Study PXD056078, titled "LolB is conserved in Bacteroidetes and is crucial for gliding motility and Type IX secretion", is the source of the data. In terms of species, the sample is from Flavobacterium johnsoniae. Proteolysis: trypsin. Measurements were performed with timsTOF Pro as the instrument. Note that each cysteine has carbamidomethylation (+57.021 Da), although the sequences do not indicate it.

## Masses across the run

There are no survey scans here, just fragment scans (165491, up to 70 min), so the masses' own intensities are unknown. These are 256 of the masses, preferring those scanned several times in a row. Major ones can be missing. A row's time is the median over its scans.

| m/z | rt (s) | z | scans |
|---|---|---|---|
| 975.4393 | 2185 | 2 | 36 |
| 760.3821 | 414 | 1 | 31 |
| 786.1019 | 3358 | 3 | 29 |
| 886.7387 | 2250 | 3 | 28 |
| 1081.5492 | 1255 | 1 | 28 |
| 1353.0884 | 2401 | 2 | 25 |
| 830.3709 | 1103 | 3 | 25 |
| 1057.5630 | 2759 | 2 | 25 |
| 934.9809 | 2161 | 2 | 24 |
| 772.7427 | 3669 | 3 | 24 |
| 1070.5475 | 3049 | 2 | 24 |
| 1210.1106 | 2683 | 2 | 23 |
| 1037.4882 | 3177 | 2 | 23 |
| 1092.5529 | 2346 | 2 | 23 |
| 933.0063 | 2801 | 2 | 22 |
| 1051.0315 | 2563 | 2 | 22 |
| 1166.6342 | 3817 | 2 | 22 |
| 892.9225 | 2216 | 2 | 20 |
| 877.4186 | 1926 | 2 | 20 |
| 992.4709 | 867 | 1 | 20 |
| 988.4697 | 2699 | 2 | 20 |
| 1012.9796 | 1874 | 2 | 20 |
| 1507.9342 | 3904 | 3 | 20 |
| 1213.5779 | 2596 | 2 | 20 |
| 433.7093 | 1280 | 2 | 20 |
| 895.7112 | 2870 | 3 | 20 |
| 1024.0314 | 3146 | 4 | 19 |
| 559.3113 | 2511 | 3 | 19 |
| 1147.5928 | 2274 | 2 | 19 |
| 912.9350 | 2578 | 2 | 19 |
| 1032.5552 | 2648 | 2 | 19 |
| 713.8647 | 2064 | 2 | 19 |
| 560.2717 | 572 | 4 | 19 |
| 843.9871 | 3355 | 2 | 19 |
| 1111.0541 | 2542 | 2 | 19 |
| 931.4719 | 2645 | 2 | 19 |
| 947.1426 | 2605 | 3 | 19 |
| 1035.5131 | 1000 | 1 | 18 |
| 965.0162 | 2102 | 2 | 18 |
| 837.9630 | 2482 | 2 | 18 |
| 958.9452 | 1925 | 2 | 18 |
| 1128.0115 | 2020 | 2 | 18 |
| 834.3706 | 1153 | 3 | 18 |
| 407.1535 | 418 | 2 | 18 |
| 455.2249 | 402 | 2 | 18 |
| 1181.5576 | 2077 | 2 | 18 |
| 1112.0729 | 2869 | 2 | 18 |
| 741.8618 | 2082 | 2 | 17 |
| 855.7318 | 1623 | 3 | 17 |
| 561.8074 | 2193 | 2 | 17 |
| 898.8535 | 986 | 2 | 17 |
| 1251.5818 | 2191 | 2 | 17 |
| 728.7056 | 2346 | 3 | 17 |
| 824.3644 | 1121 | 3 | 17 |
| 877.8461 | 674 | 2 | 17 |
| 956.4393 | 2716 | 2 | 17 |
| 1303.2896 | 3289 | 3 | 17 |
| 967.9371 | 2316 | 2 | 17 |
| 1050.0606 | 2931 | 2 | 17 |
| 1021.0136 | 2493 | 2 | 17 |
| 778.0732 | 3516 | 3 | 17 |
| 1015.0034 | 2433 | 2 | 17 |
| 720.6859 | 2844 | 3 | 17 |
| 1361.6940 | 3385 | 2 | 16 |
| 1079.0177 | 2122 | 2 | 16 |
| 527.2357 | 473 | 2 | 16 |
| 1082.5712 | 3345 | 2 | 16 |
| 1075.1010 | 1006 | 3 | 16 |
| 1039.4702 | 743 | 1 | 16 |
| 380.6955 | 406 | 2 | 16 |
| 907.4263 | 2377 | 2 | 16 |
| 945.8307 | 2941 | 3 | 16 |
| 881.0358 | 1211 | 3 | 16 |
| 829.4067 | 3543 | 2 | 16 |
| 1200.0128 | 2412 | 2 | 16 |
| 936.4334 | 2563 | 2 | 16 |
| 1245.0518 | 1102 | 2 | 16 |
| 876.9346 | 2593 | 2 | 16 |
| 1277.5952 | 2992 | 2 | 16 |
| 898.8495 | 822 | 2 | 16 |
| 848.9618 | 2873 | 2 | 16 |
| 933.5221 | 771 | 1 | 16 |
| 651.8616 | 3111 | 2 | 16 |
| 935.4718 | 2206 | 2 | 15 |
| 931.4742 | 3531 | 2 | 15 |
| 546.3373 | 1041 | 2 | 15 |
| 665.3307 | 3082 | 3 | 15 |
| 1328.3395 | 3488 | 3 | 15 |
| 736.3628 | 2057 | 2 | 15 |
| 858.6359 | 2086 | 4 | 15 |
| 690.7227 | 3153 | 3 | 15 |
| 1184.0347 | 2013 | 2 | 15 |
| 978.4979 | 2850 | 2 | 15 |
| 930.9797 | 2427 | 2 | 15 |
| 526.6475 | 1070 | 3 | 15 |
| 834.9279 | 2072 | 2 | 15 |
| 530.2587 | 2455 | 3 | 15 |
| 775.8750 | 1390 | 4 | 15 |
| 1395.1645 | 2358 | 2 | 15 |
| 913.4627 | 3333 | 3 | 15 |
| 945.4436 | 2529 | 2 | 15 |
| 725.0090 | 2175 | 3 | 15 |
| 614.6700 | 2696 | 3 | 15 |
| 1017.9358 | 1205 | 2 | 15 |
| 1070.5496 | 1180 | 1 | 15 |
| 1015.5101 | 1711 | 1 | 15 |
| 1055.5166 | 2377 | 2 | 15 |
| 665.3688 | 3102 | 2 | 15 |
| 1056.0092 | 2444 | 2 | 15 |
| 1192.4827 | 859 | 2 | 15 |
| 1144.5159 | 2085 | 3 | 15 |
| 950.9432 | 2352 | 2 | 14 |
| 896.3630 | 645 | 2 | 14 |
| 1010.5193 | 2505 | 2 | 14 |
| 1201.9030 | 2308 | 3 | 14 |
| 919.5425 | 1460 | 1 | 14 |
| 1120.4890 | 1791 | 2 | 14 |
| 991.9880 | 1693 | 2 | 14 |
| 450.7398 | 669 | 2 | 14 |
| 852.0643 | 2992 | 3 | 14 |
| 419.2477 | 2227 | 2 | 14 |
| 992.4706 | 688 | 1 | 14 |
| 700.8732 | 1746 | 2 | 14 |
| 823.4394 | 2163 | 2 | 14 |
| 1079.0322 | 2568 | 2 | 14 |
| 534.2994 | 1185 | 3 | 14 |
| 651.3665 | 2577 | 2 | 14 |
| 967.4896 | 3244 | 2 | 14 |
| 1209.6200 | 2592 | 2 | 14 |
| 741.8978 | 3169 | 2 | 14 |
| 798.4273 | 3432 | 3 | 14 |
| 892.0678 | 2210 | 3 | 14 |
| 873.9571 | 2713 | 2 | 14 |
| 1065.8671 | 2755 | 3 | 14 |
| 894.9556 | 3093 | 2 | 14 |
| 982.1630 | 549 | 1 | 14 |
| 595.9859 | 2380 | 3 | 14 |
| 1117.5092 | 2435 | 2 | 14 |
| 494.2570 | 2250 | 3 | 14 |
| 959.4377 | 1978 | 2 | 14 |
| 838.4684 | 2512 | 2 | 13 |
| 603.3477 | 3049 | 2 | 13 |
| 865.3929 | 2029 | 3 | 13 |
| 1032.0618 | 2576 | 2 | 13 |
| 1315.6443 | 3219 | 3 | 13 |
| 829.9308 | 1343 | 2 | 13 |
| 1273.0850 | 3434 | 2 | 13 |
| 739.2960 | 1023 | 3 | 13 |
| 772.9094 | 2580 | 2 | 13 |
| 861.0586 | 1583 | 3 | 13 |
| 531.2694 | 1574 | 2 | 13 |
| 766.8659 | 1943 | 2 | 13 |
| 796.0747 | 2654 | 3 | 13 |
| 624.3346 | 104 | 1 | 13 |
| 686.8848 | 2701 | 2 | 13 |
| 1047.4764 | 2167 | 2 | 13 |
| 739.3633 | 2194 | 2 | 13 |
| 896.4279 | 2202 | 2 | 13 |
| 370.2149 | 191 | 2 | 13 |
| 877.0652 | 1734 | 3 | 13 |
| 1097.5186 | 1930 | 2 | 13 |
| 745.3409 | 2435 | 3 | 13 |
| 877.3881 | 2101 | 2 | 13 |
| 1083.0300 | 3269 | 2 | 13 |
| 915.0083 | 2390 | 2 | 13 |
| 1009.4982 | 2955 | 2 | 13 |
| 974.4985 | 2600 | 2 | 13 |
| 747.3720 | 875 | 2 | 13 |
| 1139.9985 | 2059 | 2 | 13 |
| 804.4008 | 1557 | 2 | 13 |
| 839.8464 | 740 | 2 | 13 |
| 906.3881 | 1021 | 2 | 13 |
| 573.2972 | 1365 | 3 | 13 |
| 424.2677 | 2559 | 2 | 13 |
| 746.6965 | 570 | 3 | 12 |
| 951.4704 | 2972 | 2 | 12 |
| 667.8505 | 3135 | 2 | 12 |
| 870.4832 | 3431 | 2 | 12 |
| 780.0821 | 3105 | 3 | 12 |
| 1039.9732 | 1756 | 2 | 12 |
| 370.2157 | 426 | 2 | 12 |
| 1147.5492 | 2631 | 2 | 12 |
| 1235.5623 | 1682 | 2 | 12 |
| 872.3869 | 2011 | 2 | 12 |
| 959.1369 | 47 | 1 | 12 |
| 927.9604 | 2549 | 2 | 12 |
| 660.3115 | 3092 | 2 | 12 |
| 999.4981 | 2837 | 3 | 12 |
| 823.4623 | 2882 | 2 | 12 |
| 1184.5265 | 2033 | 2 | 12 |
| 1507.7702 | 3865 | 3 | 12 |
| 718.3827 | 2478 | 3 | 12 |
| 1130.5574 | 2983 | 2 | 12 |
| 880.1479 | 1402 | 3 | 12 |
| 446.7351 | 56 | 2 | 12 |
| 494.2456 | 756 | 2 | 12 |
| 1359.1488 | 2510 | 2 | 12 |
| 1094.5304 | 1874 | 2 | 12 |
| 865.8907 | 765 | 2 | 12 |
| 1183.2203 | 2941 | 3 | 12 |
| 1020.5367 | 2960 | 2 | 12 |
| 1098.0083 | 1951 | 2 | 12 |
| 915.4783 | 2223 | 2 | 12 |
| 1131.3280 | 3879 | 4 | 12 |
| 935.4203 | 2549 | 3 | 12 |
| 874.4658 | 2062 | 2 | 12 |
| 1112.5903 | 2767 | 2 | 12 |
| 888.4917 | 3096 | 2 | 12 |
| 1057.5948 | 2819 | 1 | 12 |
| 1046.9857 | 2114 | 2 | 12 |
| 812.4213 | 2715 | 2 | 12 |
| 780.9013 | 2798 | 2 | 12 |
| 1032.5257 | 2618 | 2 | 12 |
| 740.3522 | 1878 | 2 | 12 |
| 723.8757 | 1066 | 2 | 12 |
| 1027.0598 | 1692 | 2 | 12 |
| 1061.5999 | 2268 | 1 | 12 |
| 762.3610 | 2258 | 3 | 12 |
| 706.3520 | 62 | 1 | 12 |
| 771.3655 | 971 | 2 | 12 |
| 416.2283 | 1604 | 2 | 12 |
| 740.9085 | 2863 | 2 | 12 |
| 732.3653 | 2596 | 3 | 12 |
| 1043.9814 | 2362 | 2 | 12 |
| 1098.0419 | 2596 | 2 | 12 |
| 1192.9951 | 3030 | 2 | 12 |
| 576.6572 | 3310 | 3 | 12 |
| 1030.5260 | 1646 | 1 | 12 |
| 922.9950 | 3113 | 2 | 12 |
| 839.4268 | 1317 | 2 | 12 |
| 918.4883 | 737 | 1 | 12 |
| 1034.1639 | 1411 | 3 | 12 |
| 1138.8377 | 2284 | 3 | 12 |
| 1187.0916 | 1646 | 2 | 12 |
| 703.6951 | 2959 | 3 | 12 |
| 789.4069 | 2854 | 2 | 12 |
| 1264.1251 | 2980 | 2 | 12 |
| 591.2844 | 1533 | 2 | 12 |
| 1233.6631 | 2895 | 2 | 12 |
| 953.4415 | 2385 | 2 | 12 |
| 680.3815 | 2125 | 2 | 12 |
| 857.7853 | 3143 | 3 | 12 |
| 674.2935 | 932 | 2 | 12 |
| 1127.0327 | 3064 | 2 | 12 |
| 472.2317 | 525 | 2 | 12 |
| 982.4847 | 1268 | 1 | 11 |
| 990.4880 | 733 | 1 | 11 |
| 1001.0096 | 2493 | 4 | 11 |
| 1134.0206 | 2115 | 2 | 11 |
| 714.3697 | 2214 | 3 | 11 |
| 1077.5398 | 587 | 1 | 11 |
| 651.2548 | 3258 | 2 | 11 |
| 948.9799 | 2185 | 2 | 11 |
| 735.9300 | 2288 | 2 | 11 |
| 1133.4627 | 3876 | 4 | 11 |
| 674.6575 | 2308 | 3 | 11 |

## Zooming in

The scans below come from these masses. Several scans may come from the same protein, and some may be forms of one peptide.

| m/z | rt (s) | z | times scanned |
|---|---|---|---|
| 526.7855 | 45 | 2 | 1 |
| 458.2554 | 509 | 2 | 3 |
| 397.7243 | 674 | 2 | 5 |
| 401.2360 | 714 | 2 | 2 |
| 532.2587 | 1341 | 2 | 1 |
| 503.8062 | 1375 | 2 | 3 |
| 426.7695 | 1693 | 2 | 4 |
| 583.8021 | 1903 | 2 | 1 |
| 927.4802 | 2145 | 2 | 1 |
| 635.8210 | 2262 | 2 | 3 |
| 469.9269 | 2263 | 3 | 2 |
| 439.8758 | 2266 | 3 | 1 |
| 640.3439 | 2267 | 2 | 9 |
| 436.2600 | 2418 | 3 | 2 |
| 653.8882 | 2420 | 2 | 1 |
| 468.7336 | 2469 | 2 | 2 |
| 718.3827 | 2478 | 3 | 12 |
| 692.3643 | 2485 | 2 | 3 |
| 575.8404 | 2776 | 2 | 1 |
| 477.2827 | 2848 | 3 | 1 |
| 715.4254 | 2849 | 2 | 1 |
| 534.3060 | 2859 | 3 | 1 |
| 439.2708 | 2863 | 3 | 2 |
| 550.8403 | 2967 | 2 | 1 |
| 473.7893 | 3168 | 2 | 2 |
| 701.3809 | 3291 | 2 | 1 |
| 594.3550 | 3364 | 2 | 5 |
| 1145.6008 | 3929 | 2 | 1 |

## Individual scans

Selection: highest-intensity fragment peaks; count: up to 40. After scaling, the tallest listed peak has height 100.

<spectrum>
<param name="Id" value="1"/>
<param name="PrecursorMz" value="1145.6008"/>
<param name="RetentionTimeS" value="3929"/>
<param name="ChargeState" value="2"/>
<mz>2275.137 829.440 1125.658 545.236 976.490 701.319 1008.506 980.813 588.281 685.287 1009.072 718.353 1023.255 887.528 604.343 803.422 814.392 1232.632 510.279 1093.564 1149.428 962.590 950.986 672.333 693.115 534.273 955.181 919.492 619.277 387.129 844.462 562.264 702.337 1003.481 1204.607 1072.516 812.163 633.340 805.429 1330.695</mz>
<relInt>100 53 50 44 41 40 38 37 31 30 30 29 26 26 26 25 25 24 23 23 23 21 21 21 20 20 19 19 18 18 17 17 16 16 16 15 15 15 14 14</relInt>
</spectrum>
Top hit: GNYNLGVLEQIIFPEIDIDK (very likely, 90%)
Assigned peaks: 829.440 is y7, 976.490 is y8, 562.264 is b5, 619.277 is b6, 718.353 is b7, 545.236 is b5-NH3, 701.319 is b7-NH3

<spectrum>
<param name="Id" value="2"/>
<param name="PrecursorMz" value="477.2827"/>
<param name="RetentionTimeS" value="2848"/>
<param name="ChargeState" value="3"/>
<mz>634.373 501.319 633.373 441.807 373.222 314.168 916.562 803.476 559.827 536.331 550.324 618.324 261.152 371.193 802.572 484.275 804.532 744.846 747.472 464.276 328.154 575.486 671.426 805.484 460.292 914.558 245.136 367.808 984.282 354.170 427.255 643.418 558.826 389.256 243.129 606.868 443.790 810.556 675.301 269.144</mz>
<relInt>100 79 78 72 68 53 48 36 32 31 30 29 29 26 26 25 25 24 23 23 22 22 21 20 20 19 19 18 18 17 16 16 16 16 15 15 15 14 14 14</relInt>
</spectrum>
Top hit: SLLAELGLPFKKN (near certain, 99%)
Assigned peaks: 261.152 is y2, 389.256 is y3, 633.373 is y5, 803.476 is y7, 916.562 is y8, 558.826 is y10(2+)

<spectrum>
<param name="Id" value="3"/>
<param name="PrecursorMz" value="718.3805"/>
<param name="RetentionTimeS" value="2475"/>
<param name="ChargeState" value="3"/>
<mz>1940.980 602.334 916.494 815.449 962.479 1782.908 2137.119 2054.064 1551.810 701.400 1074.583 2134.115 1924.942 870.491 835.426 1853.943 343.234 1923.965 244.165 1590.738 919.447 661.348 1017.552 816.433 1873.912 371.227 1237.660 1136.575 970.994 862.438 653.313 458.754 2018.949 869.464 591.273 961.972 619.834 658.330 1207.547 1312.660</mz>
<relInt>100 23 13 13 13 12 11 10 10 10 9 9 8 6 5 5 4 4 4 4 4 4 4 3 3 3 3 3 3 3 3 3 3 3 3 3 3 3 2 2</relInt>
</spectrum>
Top hit: VISALKEEFGYTNVMQVPK (near certain, 99%)
Assigned peaks: 244.165 is y2, 343.234 is y3, 602.334 is y5, 701.400 is y6, 815.449 is y7, 916.494 is y8, 458.754 is y8(2+), 1136.575 is y10, 835.426 is y14(2+), 1782.908 is y15, 1853.943 is y16, 1940.980 is y17, 970.994 is y17(2+), 2054.064 is y18, 371.227 is b4, 870.491 is b8, 1017.552 is b9, 1074.583 is b10, 1237.660 is b11, 1551.810 is b14, 1923.965 is y17-NH3, 962.479 is y17-NH3(2+), 661.348 is b12-NH3(2+)

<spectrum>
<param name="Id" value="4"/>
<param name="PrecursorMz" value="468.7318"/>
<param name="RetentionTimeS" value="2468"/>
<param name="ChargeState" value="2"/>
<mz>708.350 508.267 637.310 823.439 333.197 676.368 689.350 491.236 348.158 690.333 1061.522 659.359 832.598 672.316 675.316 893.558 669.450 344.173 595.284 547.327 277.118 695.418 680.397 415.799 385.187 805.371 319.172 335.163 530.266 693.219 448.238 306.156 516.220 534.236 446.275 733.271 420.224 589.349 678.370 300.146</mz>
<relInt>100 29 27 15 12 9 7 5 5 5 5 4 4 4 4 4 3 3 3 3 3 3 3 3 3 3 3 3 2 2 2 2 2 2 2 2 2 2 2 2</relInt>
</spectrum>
Top hit: DIAEFWR (very likely, 95%)
Assigned peaks: 508.267 is y3, 637.310 is y4, 708.350 is y5, 344.173 is y2-NH3, 491.236 is y3-NH3, 690.333 is y5-H2O, 277.118 is int EF, 348.158 is int AEF, 534.236 is int AEFW
Probably mixed in: IFETLWK (2+, m/z 468.77): 446.275 is y3, 547.327 is y4, 676.368 is y5, 823.439 is y6

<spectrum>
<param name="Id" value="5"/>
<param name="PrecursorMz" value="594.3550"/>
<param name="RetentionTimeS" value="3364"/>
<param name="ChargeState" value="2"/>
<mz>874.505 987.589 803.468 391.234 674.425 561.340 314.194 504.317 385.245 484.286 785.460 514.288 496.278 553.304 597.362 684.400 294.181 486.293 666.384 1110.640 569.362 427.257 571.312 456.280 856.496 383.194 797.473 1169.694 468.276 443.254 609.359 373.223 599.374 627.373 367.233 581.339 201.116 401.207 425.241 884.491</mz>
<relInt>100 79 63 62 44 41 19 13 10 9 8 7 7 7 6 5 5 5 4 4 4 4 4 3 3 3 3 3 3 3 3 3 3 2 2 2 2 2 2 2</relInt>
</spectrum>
Relative to scan 2, the neutral mass is about 242.13 Da lighter. Moved by the same mass: that scan's y5 to 391.234 (y3 here), y7 to 561.340 (y5 here), y8 to 674.425 (y6 here).
Top hit: SLLAELGLPFK (near certain, 99%)
Assigned peaks: 294.181 is y2, 391.234 is y3, 504.317 is y4, 561.340 is y5, 674.425 is y6, 803.468 is y7, 874.505 is y8, 987.589 is y9, 385.245 is b4, 514.288 is b5, 627.373 is b6, 684.400 is b7, 797.473 is b8, 373.223 is y3-H2O, 785.460 is y7-H2O, 856.496 is y8-H2O, 367.233 is b4-H2O, 496.278 is b5-H2O, 609.359 is b6-H2O, 666.384 is b7-H2O, 486.293 is a5, 599.374 is a6, 427.257 is int LLAE

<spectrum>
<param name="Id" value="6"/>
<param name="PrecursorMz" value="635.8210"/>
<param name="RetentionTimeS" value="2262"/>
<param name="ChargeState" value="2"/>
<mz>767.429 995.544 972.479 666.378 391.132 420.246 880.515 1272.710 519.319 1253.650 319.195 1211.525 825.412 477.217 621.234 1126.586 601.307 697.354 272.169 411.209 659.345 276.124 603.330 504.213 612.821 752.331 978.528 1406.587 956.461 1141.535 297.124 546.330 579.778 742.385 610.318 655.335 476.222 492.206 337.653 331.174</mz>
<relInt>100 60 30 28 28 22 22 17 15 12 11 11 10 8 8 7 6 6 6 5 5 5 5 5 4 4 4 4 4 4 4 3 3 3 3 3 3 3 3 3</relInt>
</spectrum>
Top hit: SGMDITFVTTAK (near certain, 99%)
Assigned peaks: 319.195 is y3, 420.246 is y4, 519.319 is y5, 666.378 is y6, 767.429 is y7, 880.515 is y8, 995.544 is y9, 1126.586 is y10, 391.132 is b4, 504.213 is b5, 752.331 is b7, 978.528 is y9-NH3, 476.222 is a5

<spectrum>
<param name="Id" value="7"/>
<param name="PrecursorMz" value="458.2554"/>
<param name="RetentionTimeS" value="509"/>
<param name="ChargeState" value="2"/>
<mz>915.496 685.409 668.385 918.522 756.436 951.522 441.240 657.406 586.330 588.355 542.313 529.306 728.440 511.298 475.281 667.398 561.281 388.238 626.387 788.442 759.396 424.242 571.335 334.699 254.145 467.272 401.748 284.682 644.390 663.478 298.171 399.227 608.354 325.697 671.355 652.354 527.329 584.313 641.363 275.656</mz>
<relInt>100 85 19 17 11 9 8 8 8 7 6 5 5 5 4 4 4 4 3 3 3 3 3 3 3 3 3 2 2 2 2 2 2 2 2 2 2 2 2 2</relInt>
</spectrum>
Top hit: TEPLSGRR (near certain, 99%)
Assigned peaks: 388.238 is y3, 475.281 is y4, 588.355 is y5, 685.409 is y6, 441.240 is b4, 571.335 is y5-NH3, 667.398 is y6-H2O, 668.385 is y6-NH3, 334.699 is y6-NH3(2+), 915.496 is precursor, 511.298 is int PLSGR

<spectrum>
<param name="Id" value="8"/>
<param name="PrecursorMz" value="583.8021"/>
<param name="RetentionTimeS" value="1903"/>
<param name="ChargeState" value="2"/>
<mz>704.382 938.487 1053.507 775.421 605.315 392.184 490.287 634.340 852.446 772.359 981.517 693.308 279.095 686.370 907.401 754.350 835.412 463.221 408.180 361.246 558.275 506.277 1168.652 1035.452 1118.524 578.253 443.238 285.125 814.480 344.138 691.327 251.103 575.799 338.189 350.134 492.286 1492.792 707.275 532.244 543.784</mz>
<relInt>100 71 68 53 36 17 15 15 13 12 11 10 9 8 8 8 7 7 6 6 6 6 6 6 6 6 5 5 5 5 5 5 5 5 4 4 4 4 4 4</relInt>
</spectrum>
Top hit: IDYAVDELTK (near certain, 99%)
Assigned peaks: 361.246 is y3, 490.287 is y4, 605.315 is y5, 704.382 is y6, 775.421 is y7, 938.487 is y8, 1053.507 is y9, 392.184 is b3, 463.221 is b4, 686.370 is y6-H2O, 350.134 is int DYA

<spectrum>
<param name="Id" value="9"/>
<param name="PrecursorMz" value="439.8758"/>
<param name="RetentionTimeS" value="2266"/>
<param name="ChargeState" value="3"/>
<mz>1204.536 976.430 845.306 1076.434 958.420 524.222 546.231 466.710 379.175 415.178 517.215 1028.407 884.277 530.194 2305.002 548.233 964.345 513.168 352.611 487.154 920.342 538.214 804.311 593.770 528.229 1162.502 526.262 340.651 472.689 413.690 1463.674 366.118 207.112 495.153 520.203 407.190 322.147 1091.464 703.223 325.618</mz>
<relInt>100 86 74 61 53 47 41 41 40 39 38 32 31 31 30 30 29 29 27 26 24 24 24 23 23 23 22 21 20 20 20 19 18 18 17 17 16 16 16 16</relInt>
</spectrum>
Top hit: unassigned

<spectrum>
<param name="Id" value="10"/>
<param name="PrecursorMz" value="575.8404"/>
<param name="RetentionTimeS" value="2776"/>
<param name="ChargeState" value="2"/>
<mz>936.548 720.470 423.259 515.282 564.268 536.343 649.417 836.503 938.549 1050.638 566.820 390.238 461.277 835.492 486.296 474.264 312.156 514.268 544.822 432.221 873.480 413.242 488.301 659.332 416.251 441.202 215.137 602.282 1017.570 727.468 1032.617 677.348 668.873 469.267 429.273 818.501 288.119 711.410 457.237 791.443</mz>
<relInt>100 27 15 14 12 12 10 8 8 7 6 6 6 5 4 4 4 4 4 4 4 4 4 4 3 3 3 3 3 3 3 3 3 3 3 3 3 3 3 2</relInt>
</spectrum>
Top hit: TITDAILYLK (toss-up, 50%); TITDALLYLK (toss-up, 50%)
Leucine and isoleucine cannot be told apart here.
Assigned peaks under the best match: 423.259 is y3, 536.343 is y4, 649.417 is y5, 720.470 is y6, 835.492 is y7, 936.548 is y8, 215.137 is b2, 1032.617 is y9-NH3, 873.480 is b8-H2O, 288.119 is int TDA, 390.238 is int ILY, 461.277 is int AILY

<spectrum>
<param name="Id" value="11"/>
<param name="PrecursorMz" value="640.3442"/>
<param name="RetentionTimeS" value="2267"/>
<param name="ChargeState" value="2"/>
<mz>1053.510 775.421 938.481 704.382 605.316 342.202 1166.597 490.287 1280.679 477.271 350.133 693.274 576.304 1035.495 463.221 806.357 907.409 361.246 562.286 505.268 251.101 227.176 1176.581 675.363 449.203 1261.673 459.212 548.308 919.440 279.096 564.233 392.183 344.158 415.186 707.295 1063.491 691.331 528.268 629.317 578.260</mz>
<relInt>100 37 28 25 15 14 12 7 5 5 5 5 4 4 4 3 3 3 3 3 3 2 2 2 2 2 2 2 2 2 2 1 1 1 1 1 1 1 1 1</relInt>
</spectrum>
Compared with scan 8, the neutral mass is about 113.08 Da heavier. The peaks in common include that scan's y3, y4, y5, y6, y7, y8 and y9. Shifted by that mass: scan 8's b3 to 505.268 (b4 here), b4 to 576.304 (b5 here).
Top hit: LIDYAVDELTK (near certain, 99%)
Assigned peaks: 361.246 is y3, 490.287 is y4, 605.316 is y5, 704.382 is y6, 775.421 is y7, 938.481 is y8, 1053.510 is y9, 1166.597 is y10, 227.176 is b2, 342.202 is b3, 505.268 is b4, 576.304 is b5, 919.440 is b8, 1035.495 is y9-H2O, 477.271 is a4, 548.308 is a5, 251.101 is int DY-CO, 279.096 is int DY, 350.133 is int DYA, 392.183 is int IDY, 415.186 is int AVDE, 449.203 is int DYAV, 459.212 is int DELT, 463.221 is int IDYA

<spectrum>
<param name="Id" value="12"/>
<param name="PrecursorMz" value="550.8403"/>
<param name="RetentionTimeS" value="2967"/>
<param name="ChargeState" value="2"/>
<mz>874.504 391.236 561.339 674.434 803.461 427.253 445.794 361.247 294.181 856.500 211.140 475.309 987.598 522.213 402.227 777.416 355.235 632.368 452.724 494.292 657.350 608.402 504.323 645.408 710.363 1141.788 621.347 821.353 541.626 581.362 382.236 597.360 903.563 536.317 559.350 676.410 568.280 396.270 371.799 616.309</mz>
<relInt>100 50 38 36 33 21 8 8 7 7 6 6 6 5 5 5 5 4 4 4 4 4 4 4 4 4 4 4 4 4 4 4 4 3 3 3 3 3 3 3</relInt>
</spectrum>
Compared with scan 5, this peptide measures about 87.03 Da lighter. Recurring here: that scan's y2, y3, y4, y5, y6, y7, y8 and y9. Moved by the same mass: that scan's b5 to 427.253 (b4 here), b7 to 597.360 (b6 here).
Top hit: LLAELGLPFK (near certain, 99%)
Assigned peaks: 294.181 is y2, 391.236 is y3, 504.323 is y4, 561.339 is y5, 674.434 is y6, 803.461 is y7, 874.504 is y8, 987.598 is y9, 494.292 is y9(2+), 427.253 is b4, 597.360 is b6, 856.500 is y8-H2O

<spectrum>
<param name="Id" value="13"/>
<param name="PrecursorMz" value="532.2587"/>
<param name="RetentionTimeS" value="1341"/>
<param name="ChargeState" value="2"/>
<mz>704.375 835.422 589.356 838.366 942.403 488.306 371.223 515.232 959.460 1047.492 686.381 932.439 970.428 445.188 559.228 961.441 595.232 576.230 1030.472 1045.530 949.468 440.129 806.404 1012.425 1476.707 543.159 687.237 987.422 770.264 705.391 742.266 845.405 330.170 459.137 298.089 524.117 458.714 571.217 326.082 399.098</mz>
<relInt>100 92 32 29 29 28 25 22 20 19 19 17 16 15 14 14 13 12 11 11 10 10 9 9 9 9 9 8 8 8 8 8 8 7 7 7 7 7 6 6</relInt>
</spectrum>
Top hit: NNMDTVELK (near certain, 99%)
Assigned peaks: 488.306 is y4, 589.356 is y5, 704.375 is y6, 835.422 is y7, 949.468 is y8, 371.223 is y3-H2O, 686.381 is y6-H2O, 932.439 is y8-NH3

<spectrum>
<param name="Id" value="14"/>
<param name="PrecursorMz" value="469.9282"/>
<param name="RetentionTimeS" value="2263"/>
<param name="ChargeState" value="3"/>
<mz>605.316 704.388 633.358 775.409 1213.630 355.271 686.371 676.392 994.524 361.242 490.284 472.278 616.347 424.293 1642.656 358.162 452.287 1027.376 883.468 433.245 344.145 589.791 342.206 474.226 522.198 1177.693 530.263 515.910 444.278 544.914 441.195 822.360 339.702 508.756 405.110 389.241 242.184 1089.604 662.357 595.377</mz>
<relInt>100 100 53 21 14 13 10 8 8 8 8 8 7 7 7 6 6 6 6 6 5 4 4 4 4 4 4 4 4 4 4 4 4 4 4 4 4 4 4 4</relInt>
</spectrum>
Relative to scan 11, this peptide measures about 128.09 Da heavier. The peaks in common include scan 11's y3, y4, y5 and y7. Moved by the same mass: that scan's b2 to 355.271 (b3 here), b4 to 633.358 (b5 here), b5 to 704.388 (b6 here).
Top hit: KLIDYAVDELTK (near certain, 99%)
Assigned peaks: 361.242 is y3, 490.284 is y4, 605.316 is y5, 775.409 is y7, 242.184 is b2, 355.271 is b3, 633.358 is b5, 704.388 is b6, 472.278 is y4-H2O, 686.371 is y6-H2O, 452.287 is b4-H2O, 344.145 is int VDE

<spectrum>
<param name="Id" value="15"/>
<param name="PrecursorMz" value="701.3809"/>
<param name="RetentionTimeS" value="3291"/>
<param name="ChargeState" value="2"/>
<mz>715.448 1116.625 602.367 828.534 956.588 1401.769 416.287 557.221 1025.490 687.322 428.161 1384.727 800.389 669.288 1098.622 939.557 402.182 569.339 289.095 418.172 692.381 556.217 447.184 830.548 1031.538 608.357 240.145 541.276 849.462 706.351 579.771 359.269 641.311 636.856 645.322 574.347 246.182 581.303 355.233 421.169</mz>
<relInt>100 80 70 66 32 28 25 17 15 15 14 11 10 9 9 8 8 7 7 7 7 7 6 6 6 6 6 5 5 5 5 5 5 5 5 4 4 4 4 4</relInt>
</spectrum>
Top hit: EGVCQIIWGLVK (near certain, 99%)
Assigned peaks: 246.182 is y2, 359.269 is y3, 416.287 is y4, 602.367 is y5, 715.448 is y6, 828.534 is y7, 956.588 is y8, 1116.625 is y9, 608.357 is y10(2+), 636.856 is y11(2+), 687.322 is b6, 800.389 is b7, 939.557 is y8-NH3, 428.161 is b4-H2O, 556.217 is b5-H2O, 1025.490 is b9-H2O, 692.381 is precursor-H2O(2+), 289.095 is int CQ, 355.233 is int QII, 402.182 is int CQI

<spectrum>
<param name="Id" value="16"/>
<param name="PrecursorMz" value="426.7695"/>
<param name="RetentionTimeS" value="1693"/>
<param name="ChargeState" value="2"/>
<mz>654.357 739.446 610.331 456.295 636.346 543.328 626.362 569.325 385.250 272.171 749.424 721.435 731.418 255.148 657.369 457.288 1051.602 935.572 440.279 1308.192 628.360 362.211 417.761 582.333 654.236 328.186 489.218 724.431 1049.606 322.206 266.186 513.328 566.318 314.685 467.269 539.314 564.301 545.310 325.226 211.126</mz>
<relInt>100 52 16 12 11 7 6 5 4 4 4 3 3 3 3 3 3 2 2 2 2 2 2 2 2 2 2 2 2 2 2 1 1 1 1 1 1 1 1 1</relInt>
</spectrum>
Top hit: LIT(-h2o)SALPR (very likely, 85%); none of these (long shot, 15%)
Assigned peaks: 272.171 is y2, 385.250 is y3, 456.295 is y4, 543.328 is y5, 626.362 is y6, 739.446 is y7, 255.148 is y2-NH3, 721.435 is y7-H2O, 417.761 is precursor-H2O(2+)

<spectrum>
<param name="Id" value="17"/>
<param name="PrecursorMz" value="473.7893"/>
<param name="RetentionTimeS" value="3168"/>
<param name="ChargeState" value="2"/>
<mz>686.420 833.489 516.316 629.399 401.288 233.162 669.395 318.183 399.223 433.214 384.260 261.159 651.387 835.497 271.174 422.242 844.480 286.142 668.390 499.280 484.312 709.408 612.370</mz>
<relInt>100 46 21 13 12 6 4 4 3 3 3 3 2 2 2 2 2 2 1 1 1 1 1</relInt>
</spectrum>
Top hit: LFGLDLLR (likely, 80%); LFGIDLLR (long shot, 15%)
Leucine and isoleucine cannot be told apart here.
Assigned peaks under the best match: 401.288 is y3, 516.316 is y4, 629.399 is y5, 686.420 is y6, 833.489 is y7, 261.159 is b2, 318.183 is b3, 271.174 is y2-NH3, 384.260 is y3-NH3, 612.370 is y5-NH3, 669.395 is y6-NH3, 233.162 is a2, 286.142 is int GLD, 399.223 is int GLDL

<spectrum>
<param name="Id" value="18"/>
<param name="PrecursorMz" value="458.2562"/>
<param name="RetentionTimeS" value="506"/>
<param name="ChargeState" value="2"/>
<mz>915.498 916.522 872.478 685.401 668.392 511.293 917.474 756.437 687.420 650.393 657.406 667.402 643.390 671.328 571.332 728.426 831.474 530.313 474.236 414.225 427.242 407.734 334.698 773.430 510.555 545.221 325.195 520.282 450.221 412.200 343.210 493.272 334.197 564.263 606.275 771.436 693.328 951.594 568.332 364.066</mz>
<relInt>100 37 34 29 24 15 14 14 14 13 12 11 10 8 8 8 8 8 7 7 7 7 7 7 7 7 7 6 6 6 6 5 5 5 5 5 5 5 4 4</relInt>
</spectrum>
Top hit: TEPLSGRR (very likely, 90%)
Assigned peaks: 685.401 is y6, 343.210 is y6(2+), 407.734 is y7(2+), 571.332 is y5-NH3, 667.402 is y6-H2O, 668.392 is y6-NH3, 334.197 is y6-H2O(2+), 334.698 is y6-NH3(2+), 915.498 is precursor

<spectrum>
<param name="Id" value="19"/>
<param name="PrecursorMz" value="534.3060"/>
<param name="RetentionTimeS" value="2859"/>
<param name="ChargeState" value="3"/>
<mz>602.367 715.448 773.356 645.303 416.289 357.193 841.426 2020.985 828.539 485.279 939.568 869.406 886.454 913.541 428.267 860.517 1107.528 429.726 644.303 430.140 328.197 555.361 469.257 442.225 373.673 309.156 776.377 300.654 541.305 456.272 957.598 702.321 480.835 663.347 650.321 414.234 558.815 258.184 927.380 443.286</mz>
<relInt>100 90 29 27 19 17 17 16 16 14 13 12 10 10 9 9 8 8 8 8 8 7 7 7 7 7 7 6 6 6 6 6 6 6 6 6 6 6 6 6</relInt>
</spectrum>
Against scan 15, this peptide measures about 199.15 Da heavier. The peaks in common include scan 15's y4, y5, y6 and y7. Shifted by that mass: scan 15's b6 to 886.454 (b8 here).
Top hit: AKEGVCQIIWGLVK (very likely, 90%)
Assigned peaks: 416.289 is y4, 602.367 is y5, 715.448 is y6, 828.539 is y7, 558.815 is y9(2+), 485.279 is b5, 645.303 is b6, 773.356 is b7, 886.454 is b8, 939.568 is y8-NH3, 869.406 is b8-NH3, 357.193 is int IWG, 414.234 is int KEGV

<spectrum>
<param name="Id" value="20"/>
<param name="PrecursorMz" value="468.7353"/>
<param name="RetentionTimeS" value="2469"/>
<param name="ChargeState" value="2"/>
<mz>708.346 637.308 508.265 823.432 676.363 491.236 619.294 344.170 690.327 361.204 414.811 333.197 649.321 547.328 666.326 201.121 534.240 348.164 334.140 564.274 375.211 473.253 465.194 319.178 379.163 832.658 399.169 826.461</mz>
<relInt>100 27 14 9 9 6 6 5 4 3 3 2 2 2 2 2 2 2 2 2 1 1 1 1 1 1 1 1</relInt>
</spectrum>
Same precursor as scan 4 and at about the same time. Shared peaks include that scan's y3, y4 and y5.
Top hit: DIAEFWR (near certain, 99%)
Assigned peaks: 361.204 is y2, 508.265 is y3, 637.308 is y4, 708.346 is y5, 344.170 is y2-NH3, 491.236 is y3-NH3, 619.294 is y4-H2O, 690.327 is y5-H2O, 201.121 is a2

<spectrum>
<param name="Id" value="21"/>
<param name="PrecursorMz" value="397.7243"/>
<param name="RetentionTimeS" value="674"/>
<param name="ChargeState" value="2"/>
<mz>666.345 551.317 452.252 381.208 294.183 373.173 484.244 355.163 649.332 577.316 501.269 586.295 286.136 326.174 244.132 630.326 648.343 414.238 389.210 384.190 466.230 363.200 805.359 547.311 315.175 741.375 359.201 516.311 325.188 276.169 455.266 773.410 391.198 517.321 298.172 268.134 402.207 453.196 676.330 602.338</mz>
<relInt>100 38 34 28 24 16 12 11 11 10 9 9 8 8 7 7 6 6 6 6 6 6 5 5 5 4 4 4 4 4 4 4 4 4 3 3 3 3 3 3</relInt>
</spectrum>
Top hit: KDVASFK (near certain, 99%)
Assigned peaks: 294.183 is y2, 381.208 is y3, 452.252 is y4, 551.317 is y5, 666.345 is y6, 244.132 is b2, 414.238 is b4, 501.269 is b5, 648.343 is b6, 363.200 is y3-H2O, 649.332 is y6-NH3, 325.188 is b3-H2O, 326.174 is b3-NH3, 484.244 is b5-NH3, 630.326 is b6-H2O, 389.210 is precursor-NH3(2+), 373.173 is int DVAS

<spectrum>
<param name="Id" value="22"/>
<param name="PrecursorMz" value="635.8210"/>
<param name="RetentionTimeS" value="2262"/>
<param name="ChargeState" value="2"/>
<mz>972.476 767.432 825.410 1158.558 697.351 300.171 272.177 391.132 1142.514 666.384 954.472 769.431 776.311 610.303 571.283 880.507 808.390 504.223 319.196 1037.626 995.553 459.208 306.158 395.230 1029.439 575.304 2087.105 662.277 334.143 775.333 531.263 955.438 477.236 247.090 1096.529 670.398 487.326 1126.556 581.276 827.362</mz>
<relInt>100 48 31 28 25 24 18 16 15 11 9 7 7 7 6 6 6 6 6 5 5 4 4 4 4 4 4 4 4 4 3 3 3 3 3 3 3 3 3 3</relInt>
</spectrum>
Same precursor as scan 6 and at about the same time. Recurring here: scan 6's b4, y3, y6, y7, y8 and y9.
Top hit: SGMDITFVTTAK (very likely, 90%)
Assigned peaks: 319.196 is y3, 666.384 is y6, 767.432 is y7, 880.507 is y8, 995.553 is y9, 391.132 is b4, 477.236 is int DITF

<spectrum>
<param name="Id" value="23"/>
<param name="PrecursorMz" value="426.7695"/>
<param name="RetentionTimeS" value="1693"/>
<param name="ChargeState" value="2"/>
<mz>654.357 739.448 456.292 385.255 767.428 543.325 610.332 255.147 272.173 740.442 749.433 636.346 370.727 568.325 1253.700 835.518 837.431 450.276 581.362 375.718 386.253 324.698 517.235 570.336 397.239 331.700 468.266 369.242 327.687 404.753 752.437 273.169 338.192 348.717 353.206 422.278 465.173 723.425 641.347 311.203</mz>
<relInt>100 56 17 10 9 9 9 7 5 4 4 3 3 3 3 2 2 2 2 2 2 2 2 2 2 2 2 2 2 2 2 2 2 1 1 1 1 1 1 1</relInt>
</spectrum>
Same precursor as scan 16 and at about the same time. Shared peaks include that scan's y2, y3, y4, y5 and y7.
Top hit: LIT(-h2o)SALPR (very likely, 85%); none of these (long shot, 15%)
Assigned peaks: 272.173 is y2, 385.255 is y3, 456.292 is y4, 543.325 is y5, 739.448 is y7, 397.239 is b4, 581.362 is b6, 255.147 is y2-NH3, 450.276 is b5-H2O

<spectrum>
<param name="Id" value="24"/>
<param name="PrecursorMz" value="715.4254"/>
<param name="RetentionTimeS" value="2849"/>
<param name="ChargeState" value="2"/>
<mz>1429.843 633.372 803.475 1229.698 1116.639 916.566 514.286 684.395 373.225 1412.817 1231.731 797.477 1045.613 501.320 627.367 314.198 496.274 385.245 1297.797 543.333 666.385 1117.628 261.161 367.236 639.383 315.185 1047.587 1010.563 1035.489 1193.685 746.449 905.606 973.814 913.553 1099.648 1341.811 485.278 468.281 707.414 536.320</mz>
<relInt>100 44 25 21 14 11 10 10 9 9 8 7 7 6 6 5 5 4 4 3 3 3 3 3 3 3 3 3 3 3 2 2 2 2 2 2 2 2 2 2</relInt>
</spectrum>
The same neutral mass as scan 2, at another charge and at about the same time. The peaks in common include scan 2's y5, y7 and y8.
Top hit: SLLAELGLPFKKN (near certain, 99%)
Assigned peaks: 536.320 is y4, 633.372 is y5, 746.449 is y6, 803.475 is y7, 916.566 is y8, 1045.613 is y9, 1116.639 is y10, 385.245 is b4, 514.286 is b5, 627.367 is b6, 684.395 is b7, 797.477 is b8, 1297.797 is b12, 367.236 is b4-H2O, 496.274 is b5-H2O, 666.385 is b7-H2O, 1429.843 is precursor, 373.225 is int PFK, 501.320 is int PFKK

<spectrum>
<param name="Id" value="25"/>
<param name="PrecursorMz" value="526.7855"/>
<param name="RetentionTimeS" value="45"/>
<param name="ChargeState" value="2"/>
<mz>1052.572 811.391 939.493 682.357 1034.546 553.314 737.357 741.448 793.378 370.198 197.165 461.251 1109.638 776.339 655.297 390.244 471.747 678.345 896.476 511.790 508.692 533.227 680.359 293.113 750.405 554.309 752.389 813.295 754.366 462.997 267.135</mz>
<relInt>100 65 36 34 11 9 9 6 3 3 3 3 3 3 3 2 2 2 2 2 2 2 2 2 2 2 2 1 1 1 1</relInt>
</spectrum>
Top hit: LKEEYKSR (very likely, 90%)
Assigned peaks: 390.244 is y3, 553.314 is y4, 682.357 is y5, 811.391 is y6, 939.493 is y7, 793.378 is y6-H2O, 461.251 is y7-H2O(2+), 1052.572 is precursor, 293.113 is int EY

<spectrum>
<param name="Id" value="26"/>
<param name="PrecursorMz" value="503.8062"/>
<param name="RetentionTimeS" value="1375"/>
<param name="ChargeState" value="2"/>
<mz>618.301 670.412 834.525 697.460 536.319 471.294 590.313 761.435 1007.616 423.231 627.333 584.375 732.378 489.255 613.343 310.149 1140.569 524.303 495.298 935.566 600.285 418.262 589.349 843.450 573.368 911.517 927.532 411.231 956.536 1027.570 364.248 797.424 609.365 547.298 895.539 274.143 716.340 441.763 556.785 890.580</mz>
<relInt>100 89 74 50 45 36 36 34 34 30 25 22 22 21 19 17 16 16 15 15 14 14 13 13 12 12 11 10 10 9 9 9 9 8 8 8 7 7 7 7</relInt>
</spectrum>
Top hit: ATHLLPQVK (near certain, 99%)
Assigned peaks: 471.294 is y4, 584.375 is y5, 697.460 is y6, 834.525 is y7, 935.566 is y8, 310.149 is b3, 423.231 is b4, 536.319 is b5, 761.435 is b7, 495.298 is precursor-NH3(2+)

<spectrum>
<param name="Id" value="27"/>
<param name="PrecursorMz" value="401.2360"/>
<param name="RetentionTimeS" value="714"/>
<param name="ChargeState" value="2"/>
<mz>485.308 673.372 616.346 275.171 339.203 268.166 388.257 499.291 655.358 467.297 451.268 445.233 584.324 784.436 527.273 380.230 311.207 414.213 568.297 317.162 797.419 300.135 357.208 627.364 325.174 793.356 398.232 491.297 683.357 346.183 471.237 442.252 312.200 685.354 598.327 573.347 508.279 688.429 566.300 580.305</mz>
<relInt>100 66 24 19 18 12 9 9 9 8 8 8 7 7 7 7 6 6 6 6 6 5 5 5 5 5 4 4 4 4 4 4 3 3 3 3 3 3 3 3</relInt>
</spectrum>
Top hit: KGMPIGAK (near certain, 99%)
Assigned peaks: 275.171 is y3, 388.257 is y4, 485.308 is y5, 616.346 is y6, 673.372 is y7, 317.162 is b3, 414.213 is b4, 584.324 is b6, 655.358 is b7, 300.135 is b3-NH3, 627.364 is a7, 268.166 is int PIG, 339.203 is int PIGA

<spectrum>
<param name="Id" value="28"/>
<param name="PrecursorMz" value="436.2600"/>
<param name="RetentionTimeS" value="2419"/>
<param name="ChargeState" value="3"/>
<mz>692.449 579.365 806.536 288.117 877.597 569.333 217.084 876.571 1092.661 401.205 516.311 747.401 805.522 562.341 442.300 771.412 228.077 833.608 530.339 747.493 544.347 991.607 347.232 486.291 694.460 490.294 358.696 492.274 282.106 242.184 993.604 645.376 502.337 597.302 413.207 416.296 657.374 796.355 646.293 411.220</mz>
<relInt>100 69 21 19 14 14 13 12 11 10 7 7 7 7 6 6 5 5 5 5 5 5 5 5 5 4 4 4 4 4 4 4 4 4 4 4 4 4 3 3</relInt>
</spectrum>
Top hit: TITDAILYLKR (toss-up, 50%); TITDALLYLKR (toss-up, 50%)
Leucine and isoleucine cannot be told apart here.
Assigned peaks under the best match: 416.296 is y3, 579.365 is y4, 692.449 is y5, 805.522 is y6, 876.571 is y7, 991.607 is y8, 1092.661 is y9, 562.341 is y4-NH3, 413.207 is b4-H2O, 217.084 is int TD, 401.205 is int ITDA

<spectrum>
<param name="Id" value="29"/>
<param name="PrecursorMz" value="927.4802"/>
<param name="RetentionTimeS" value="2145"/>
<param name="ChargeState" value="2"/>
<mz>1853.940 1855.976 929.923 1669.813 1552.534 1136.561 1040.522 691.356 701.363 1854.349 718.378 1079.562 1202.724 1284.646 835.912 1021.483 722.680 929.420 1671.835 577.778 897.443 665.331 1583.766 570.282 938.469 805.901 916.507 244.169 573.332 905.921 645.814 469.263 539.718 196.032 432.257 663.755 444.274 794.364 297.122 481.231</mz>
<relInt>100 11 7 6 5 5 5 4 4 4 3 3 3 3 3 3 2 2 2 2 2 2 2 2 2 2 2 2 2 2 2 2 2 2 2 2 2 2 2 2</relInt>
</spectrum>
Relative to scan 3, the neutral mass is about 299.17 Da lighter. The peaks in common include that scan's y2, y8 and y10. Moved by the same mass: that scan's b9 to 718.378 (b6 here), b11 to 938.469 (b8 here).
Top hit: ALKEEFGYTNVMQVPK (toss-up, 55%); none of these (toss-up, 45%)
Assigned peaks: 244.169 is y2, 916.507 is y8, 1079.562 is y9, 1136.561 is y10, 1669.813 is y14, 718.378 is b6, 938.469 is b8, 805.901 is b14(2+), 701.363 is b6-NH3, 1021.483 is b9-H2O

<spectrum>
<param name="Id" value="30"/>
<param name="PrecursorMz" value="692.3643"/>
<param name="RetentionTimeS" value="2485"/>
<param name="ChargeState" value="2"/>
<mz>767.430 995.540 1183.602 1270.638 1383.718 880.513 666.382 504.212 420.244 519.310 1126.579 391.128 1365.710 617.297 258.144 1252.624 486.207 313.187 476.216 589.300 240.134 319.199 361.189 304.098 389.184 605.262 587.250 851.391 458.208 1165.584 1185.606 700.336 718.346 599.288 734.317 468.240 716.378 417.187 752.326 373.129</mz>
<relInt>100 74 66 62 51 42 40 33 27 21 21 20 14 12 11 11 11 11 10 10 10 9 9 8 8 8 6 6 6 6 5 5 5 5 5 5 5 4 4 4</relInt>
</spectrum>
Relative to scan 6, this peptide measures about 113.09 Da heavier. Recurring here: scan 6's y3, y4, y5, y6, y7, y8, y9 and y10. Moved by the same mass: that scan's b4 to 504.212 (b5 here), b5 to 617.297 (b6 here).
Top hit: ISGMDITFVTTAK (near certain, 99%)
Assigned peaks: 319.199 is y3, 420.244 is y4, 519.310 is y5, 666.382 is y6, 767.430 is y7, 880.513 is y8, 995.540 is y9, 1126.579 is y10, 1183.602 is y11, 1270.638 is y12, 258.144 is b3, 389.184 is b4, 504.212 is b5, 617.297 is b6, 718.346 is b7, 1165.584 is y11-H2O, 1252.624 is y12-H2O, 240.134 is b3-H2O, 486.207 is b5-H2O, 599.288 is b6-H2O, 700.336 is b7-H2O, 361.189 is a4, 476.216 is a5, 589.300 is a6, 1383.718 is precursor, 304.098 is int GMD, 391.128 is int SGMD

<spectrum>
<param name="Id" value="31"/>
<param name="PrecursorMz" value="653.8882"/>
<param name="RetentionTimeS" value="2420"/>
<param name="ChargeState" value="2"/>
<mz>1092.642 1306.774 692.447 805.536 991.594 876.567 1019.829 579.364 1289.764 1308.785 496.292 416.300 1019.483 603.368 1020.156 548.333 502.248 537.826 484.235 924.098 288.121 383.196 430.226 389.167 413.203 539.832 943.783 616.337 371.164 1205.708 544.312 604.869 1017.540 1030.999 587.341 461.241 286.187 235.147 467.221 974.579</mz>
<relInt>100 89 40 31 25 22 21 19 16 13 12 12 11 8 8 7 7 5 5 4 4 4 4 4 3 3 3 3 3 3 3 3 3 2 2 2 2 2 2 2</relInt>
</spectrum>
Top hit: TITDAILYLKR (toss-up, 50%); TITDALLYLKR (toss-up, 50%)
Leucine and isoleucine cannot be told apart here.
Assigned peaks under the best match: 416.300 is y3, 579.364 is y4, 692.447 is y5, 805.536 is y6, 876.567 is y7, 991.594 is y8, 496.292 is y8(2+), 1092.642 is y9, 1205.708 is y10, 603.368 is y10(2+), 502.248 is b5, 286.187 is y2-NH3, 974.579 is y8-NH3, 537.826 is y9-H2O(2+), 413.203 is b4-H2O, 484.235 is b5-H2O, 1306.774 is precursor, 288.121 is int TDA

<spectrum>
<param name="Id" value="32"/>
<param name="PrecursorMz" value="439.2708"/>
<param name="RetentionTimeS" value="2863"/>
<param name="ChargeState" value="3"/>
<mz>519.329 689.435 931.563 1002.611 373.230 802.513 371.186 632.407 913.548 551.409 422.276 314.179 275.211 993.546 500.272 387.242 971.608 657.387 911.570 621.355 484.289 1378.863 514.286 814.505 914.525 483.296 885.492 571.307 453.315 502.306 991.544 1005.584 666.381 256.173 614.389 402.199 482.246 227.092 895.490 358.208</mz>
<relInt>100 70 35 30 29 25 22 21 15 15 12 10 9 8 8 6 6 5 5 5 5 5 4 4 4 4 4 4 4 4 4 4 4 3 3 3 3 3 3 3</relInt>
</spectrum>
Against scan 2, the neutral mass is about 114.04 Da lighter. Moved by the same mass: scan 2's y5 to 519.329 (y4 here), y7 to 689.435 (y6 here), y8 to 802.513 (y7 here).
Top hit: SLLAELGLPFKK (near certain, 99%)
Assigned peaks: 275.211 is y2, 422.276 is y3, 519.329 is y4, 632.407 is y5, 689.435 is y6, 802.513 is y7, 931.563 is y8, 1002.611 is y9, 514.286 is b5, 502.306 is y4-NH3, 913.548 is y8-H2O, 914.525 is y8-NH3, 666.381 is b7-H2O

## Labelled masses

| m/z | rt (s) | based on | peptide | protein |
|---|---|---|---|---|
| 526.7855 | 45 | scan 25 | LKEEYKSR | rplE |
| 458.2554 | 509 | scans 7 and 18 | TEPLSGRR | Membrane bound O-acyl transferase, MBOAT family protein (A5FN90) |
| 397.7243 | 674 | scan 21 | KDVASFK | rplE |
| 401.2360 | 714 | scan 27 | KGMPIGAK | rplE |
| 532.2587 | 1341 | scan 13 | NNMDTVELK | Membrane bound O-acyl transferase, MBOAT family protein (A5FN90) |
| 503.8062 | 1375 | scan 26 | ATHLLPQVK | Membrane bound O-acyl transferase, MBOAT family protein (A5FN90) |
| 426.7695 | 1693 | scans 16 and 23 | LIT(-h2o)SALPR | rplE |
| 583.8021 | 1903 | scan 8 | IDYAVDELTK | rplE |
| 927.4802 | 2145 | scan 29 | ALKEEFGYTNVMQVPK (uncertain) | rplE, if the peptide is right |
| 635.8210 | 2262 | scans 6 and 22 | SGMDITFVTTAK | rplE |
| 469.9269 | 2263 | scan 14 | KLIDYAVDELTK | rplE |
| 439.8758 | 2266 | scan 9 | no label | - |
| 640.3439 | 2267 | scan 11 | LIDYAVDELTK | rplE |
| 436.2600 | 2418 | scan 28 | TITDAILYLKR (I or L uncertain) | Membrane bound O-acyl transferase, MBOAT family protein (A5FN90) |
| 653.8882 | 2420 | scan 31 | TITDAILYLKR (I or L uncertain) | Membrane bound O-acyl transferase, MBOAT family protein (A5FN90) |
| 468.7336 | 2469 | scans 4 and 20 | DIAEFWR | Membrane bound O-acyl transferase, MBOAT family protein (A5FN90) |
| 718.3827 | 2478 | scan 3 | VISALKEEFGYTNVMQVPK | rplE |
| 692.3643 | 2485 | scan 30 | ISGMDITFVTTAK | rplE |
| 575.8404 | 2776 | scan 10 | TITDAILYLK (I or L uncertain) | Membrane bound O-acyl transferase, MBOAT family protein (A5FN90) |
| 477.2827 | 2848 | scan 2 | SLLAELGLPFKKN | rplE |
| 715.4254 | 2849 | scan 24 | SLLAELGLPFKKN | rplE |
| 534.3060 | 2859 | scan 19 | AKEGVCQIIWGLVK | Membrane bound O-acyl transferase, MBOAT family protein (A5FN90) |
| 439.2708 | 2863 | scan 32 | SLLAELGLPFKK | rplE |
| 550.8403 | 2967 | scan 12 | LLAELGLPFK | rplE |
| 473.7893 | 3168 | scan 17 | LFGLDLLR (I or L uncertain) | Membrane bound O-acyl transferase, MBOAT family protein (A5FN90) |
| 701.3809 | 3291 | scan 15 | EGVCQIIWGLVK | Membrane bound O-acyl transferase, MBOAT family protein (A5FN90) |
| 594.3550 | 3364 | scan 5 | SLLAELGLPFK | rplE |
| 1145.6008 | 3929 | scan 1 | GNYNLGVLEQIIFPEIDIDK | rplE |

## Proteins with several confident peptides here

- Scans 1, 2, 3, 5, 6, 8, 11, 12, 14, 16, 21, 22, 23, 24, 25, 27, 30 and 32: 15 peptides of Large ribosomal subunit protein uL5 (rplE, A5FMY8). These scans cover residues 7-33, 51-62, 75-81, 84-91, 106-113, 129-148, 152-164 and 171-183 of its 183 residues. Scan 29 may belong here too.
- Scans 4, 7, 10, 13, 15, 17, 18, 19, 20, 26, 28 and 31: 9 peptides of Membrane bound O-acyl transferase, MBOAT family protein (Fjoh_0302, A5FN90). These scans cover residues 174-182, 192-205, 260-267, 277-283, 354-362, 392-402 and 441-448 of its 477 residues.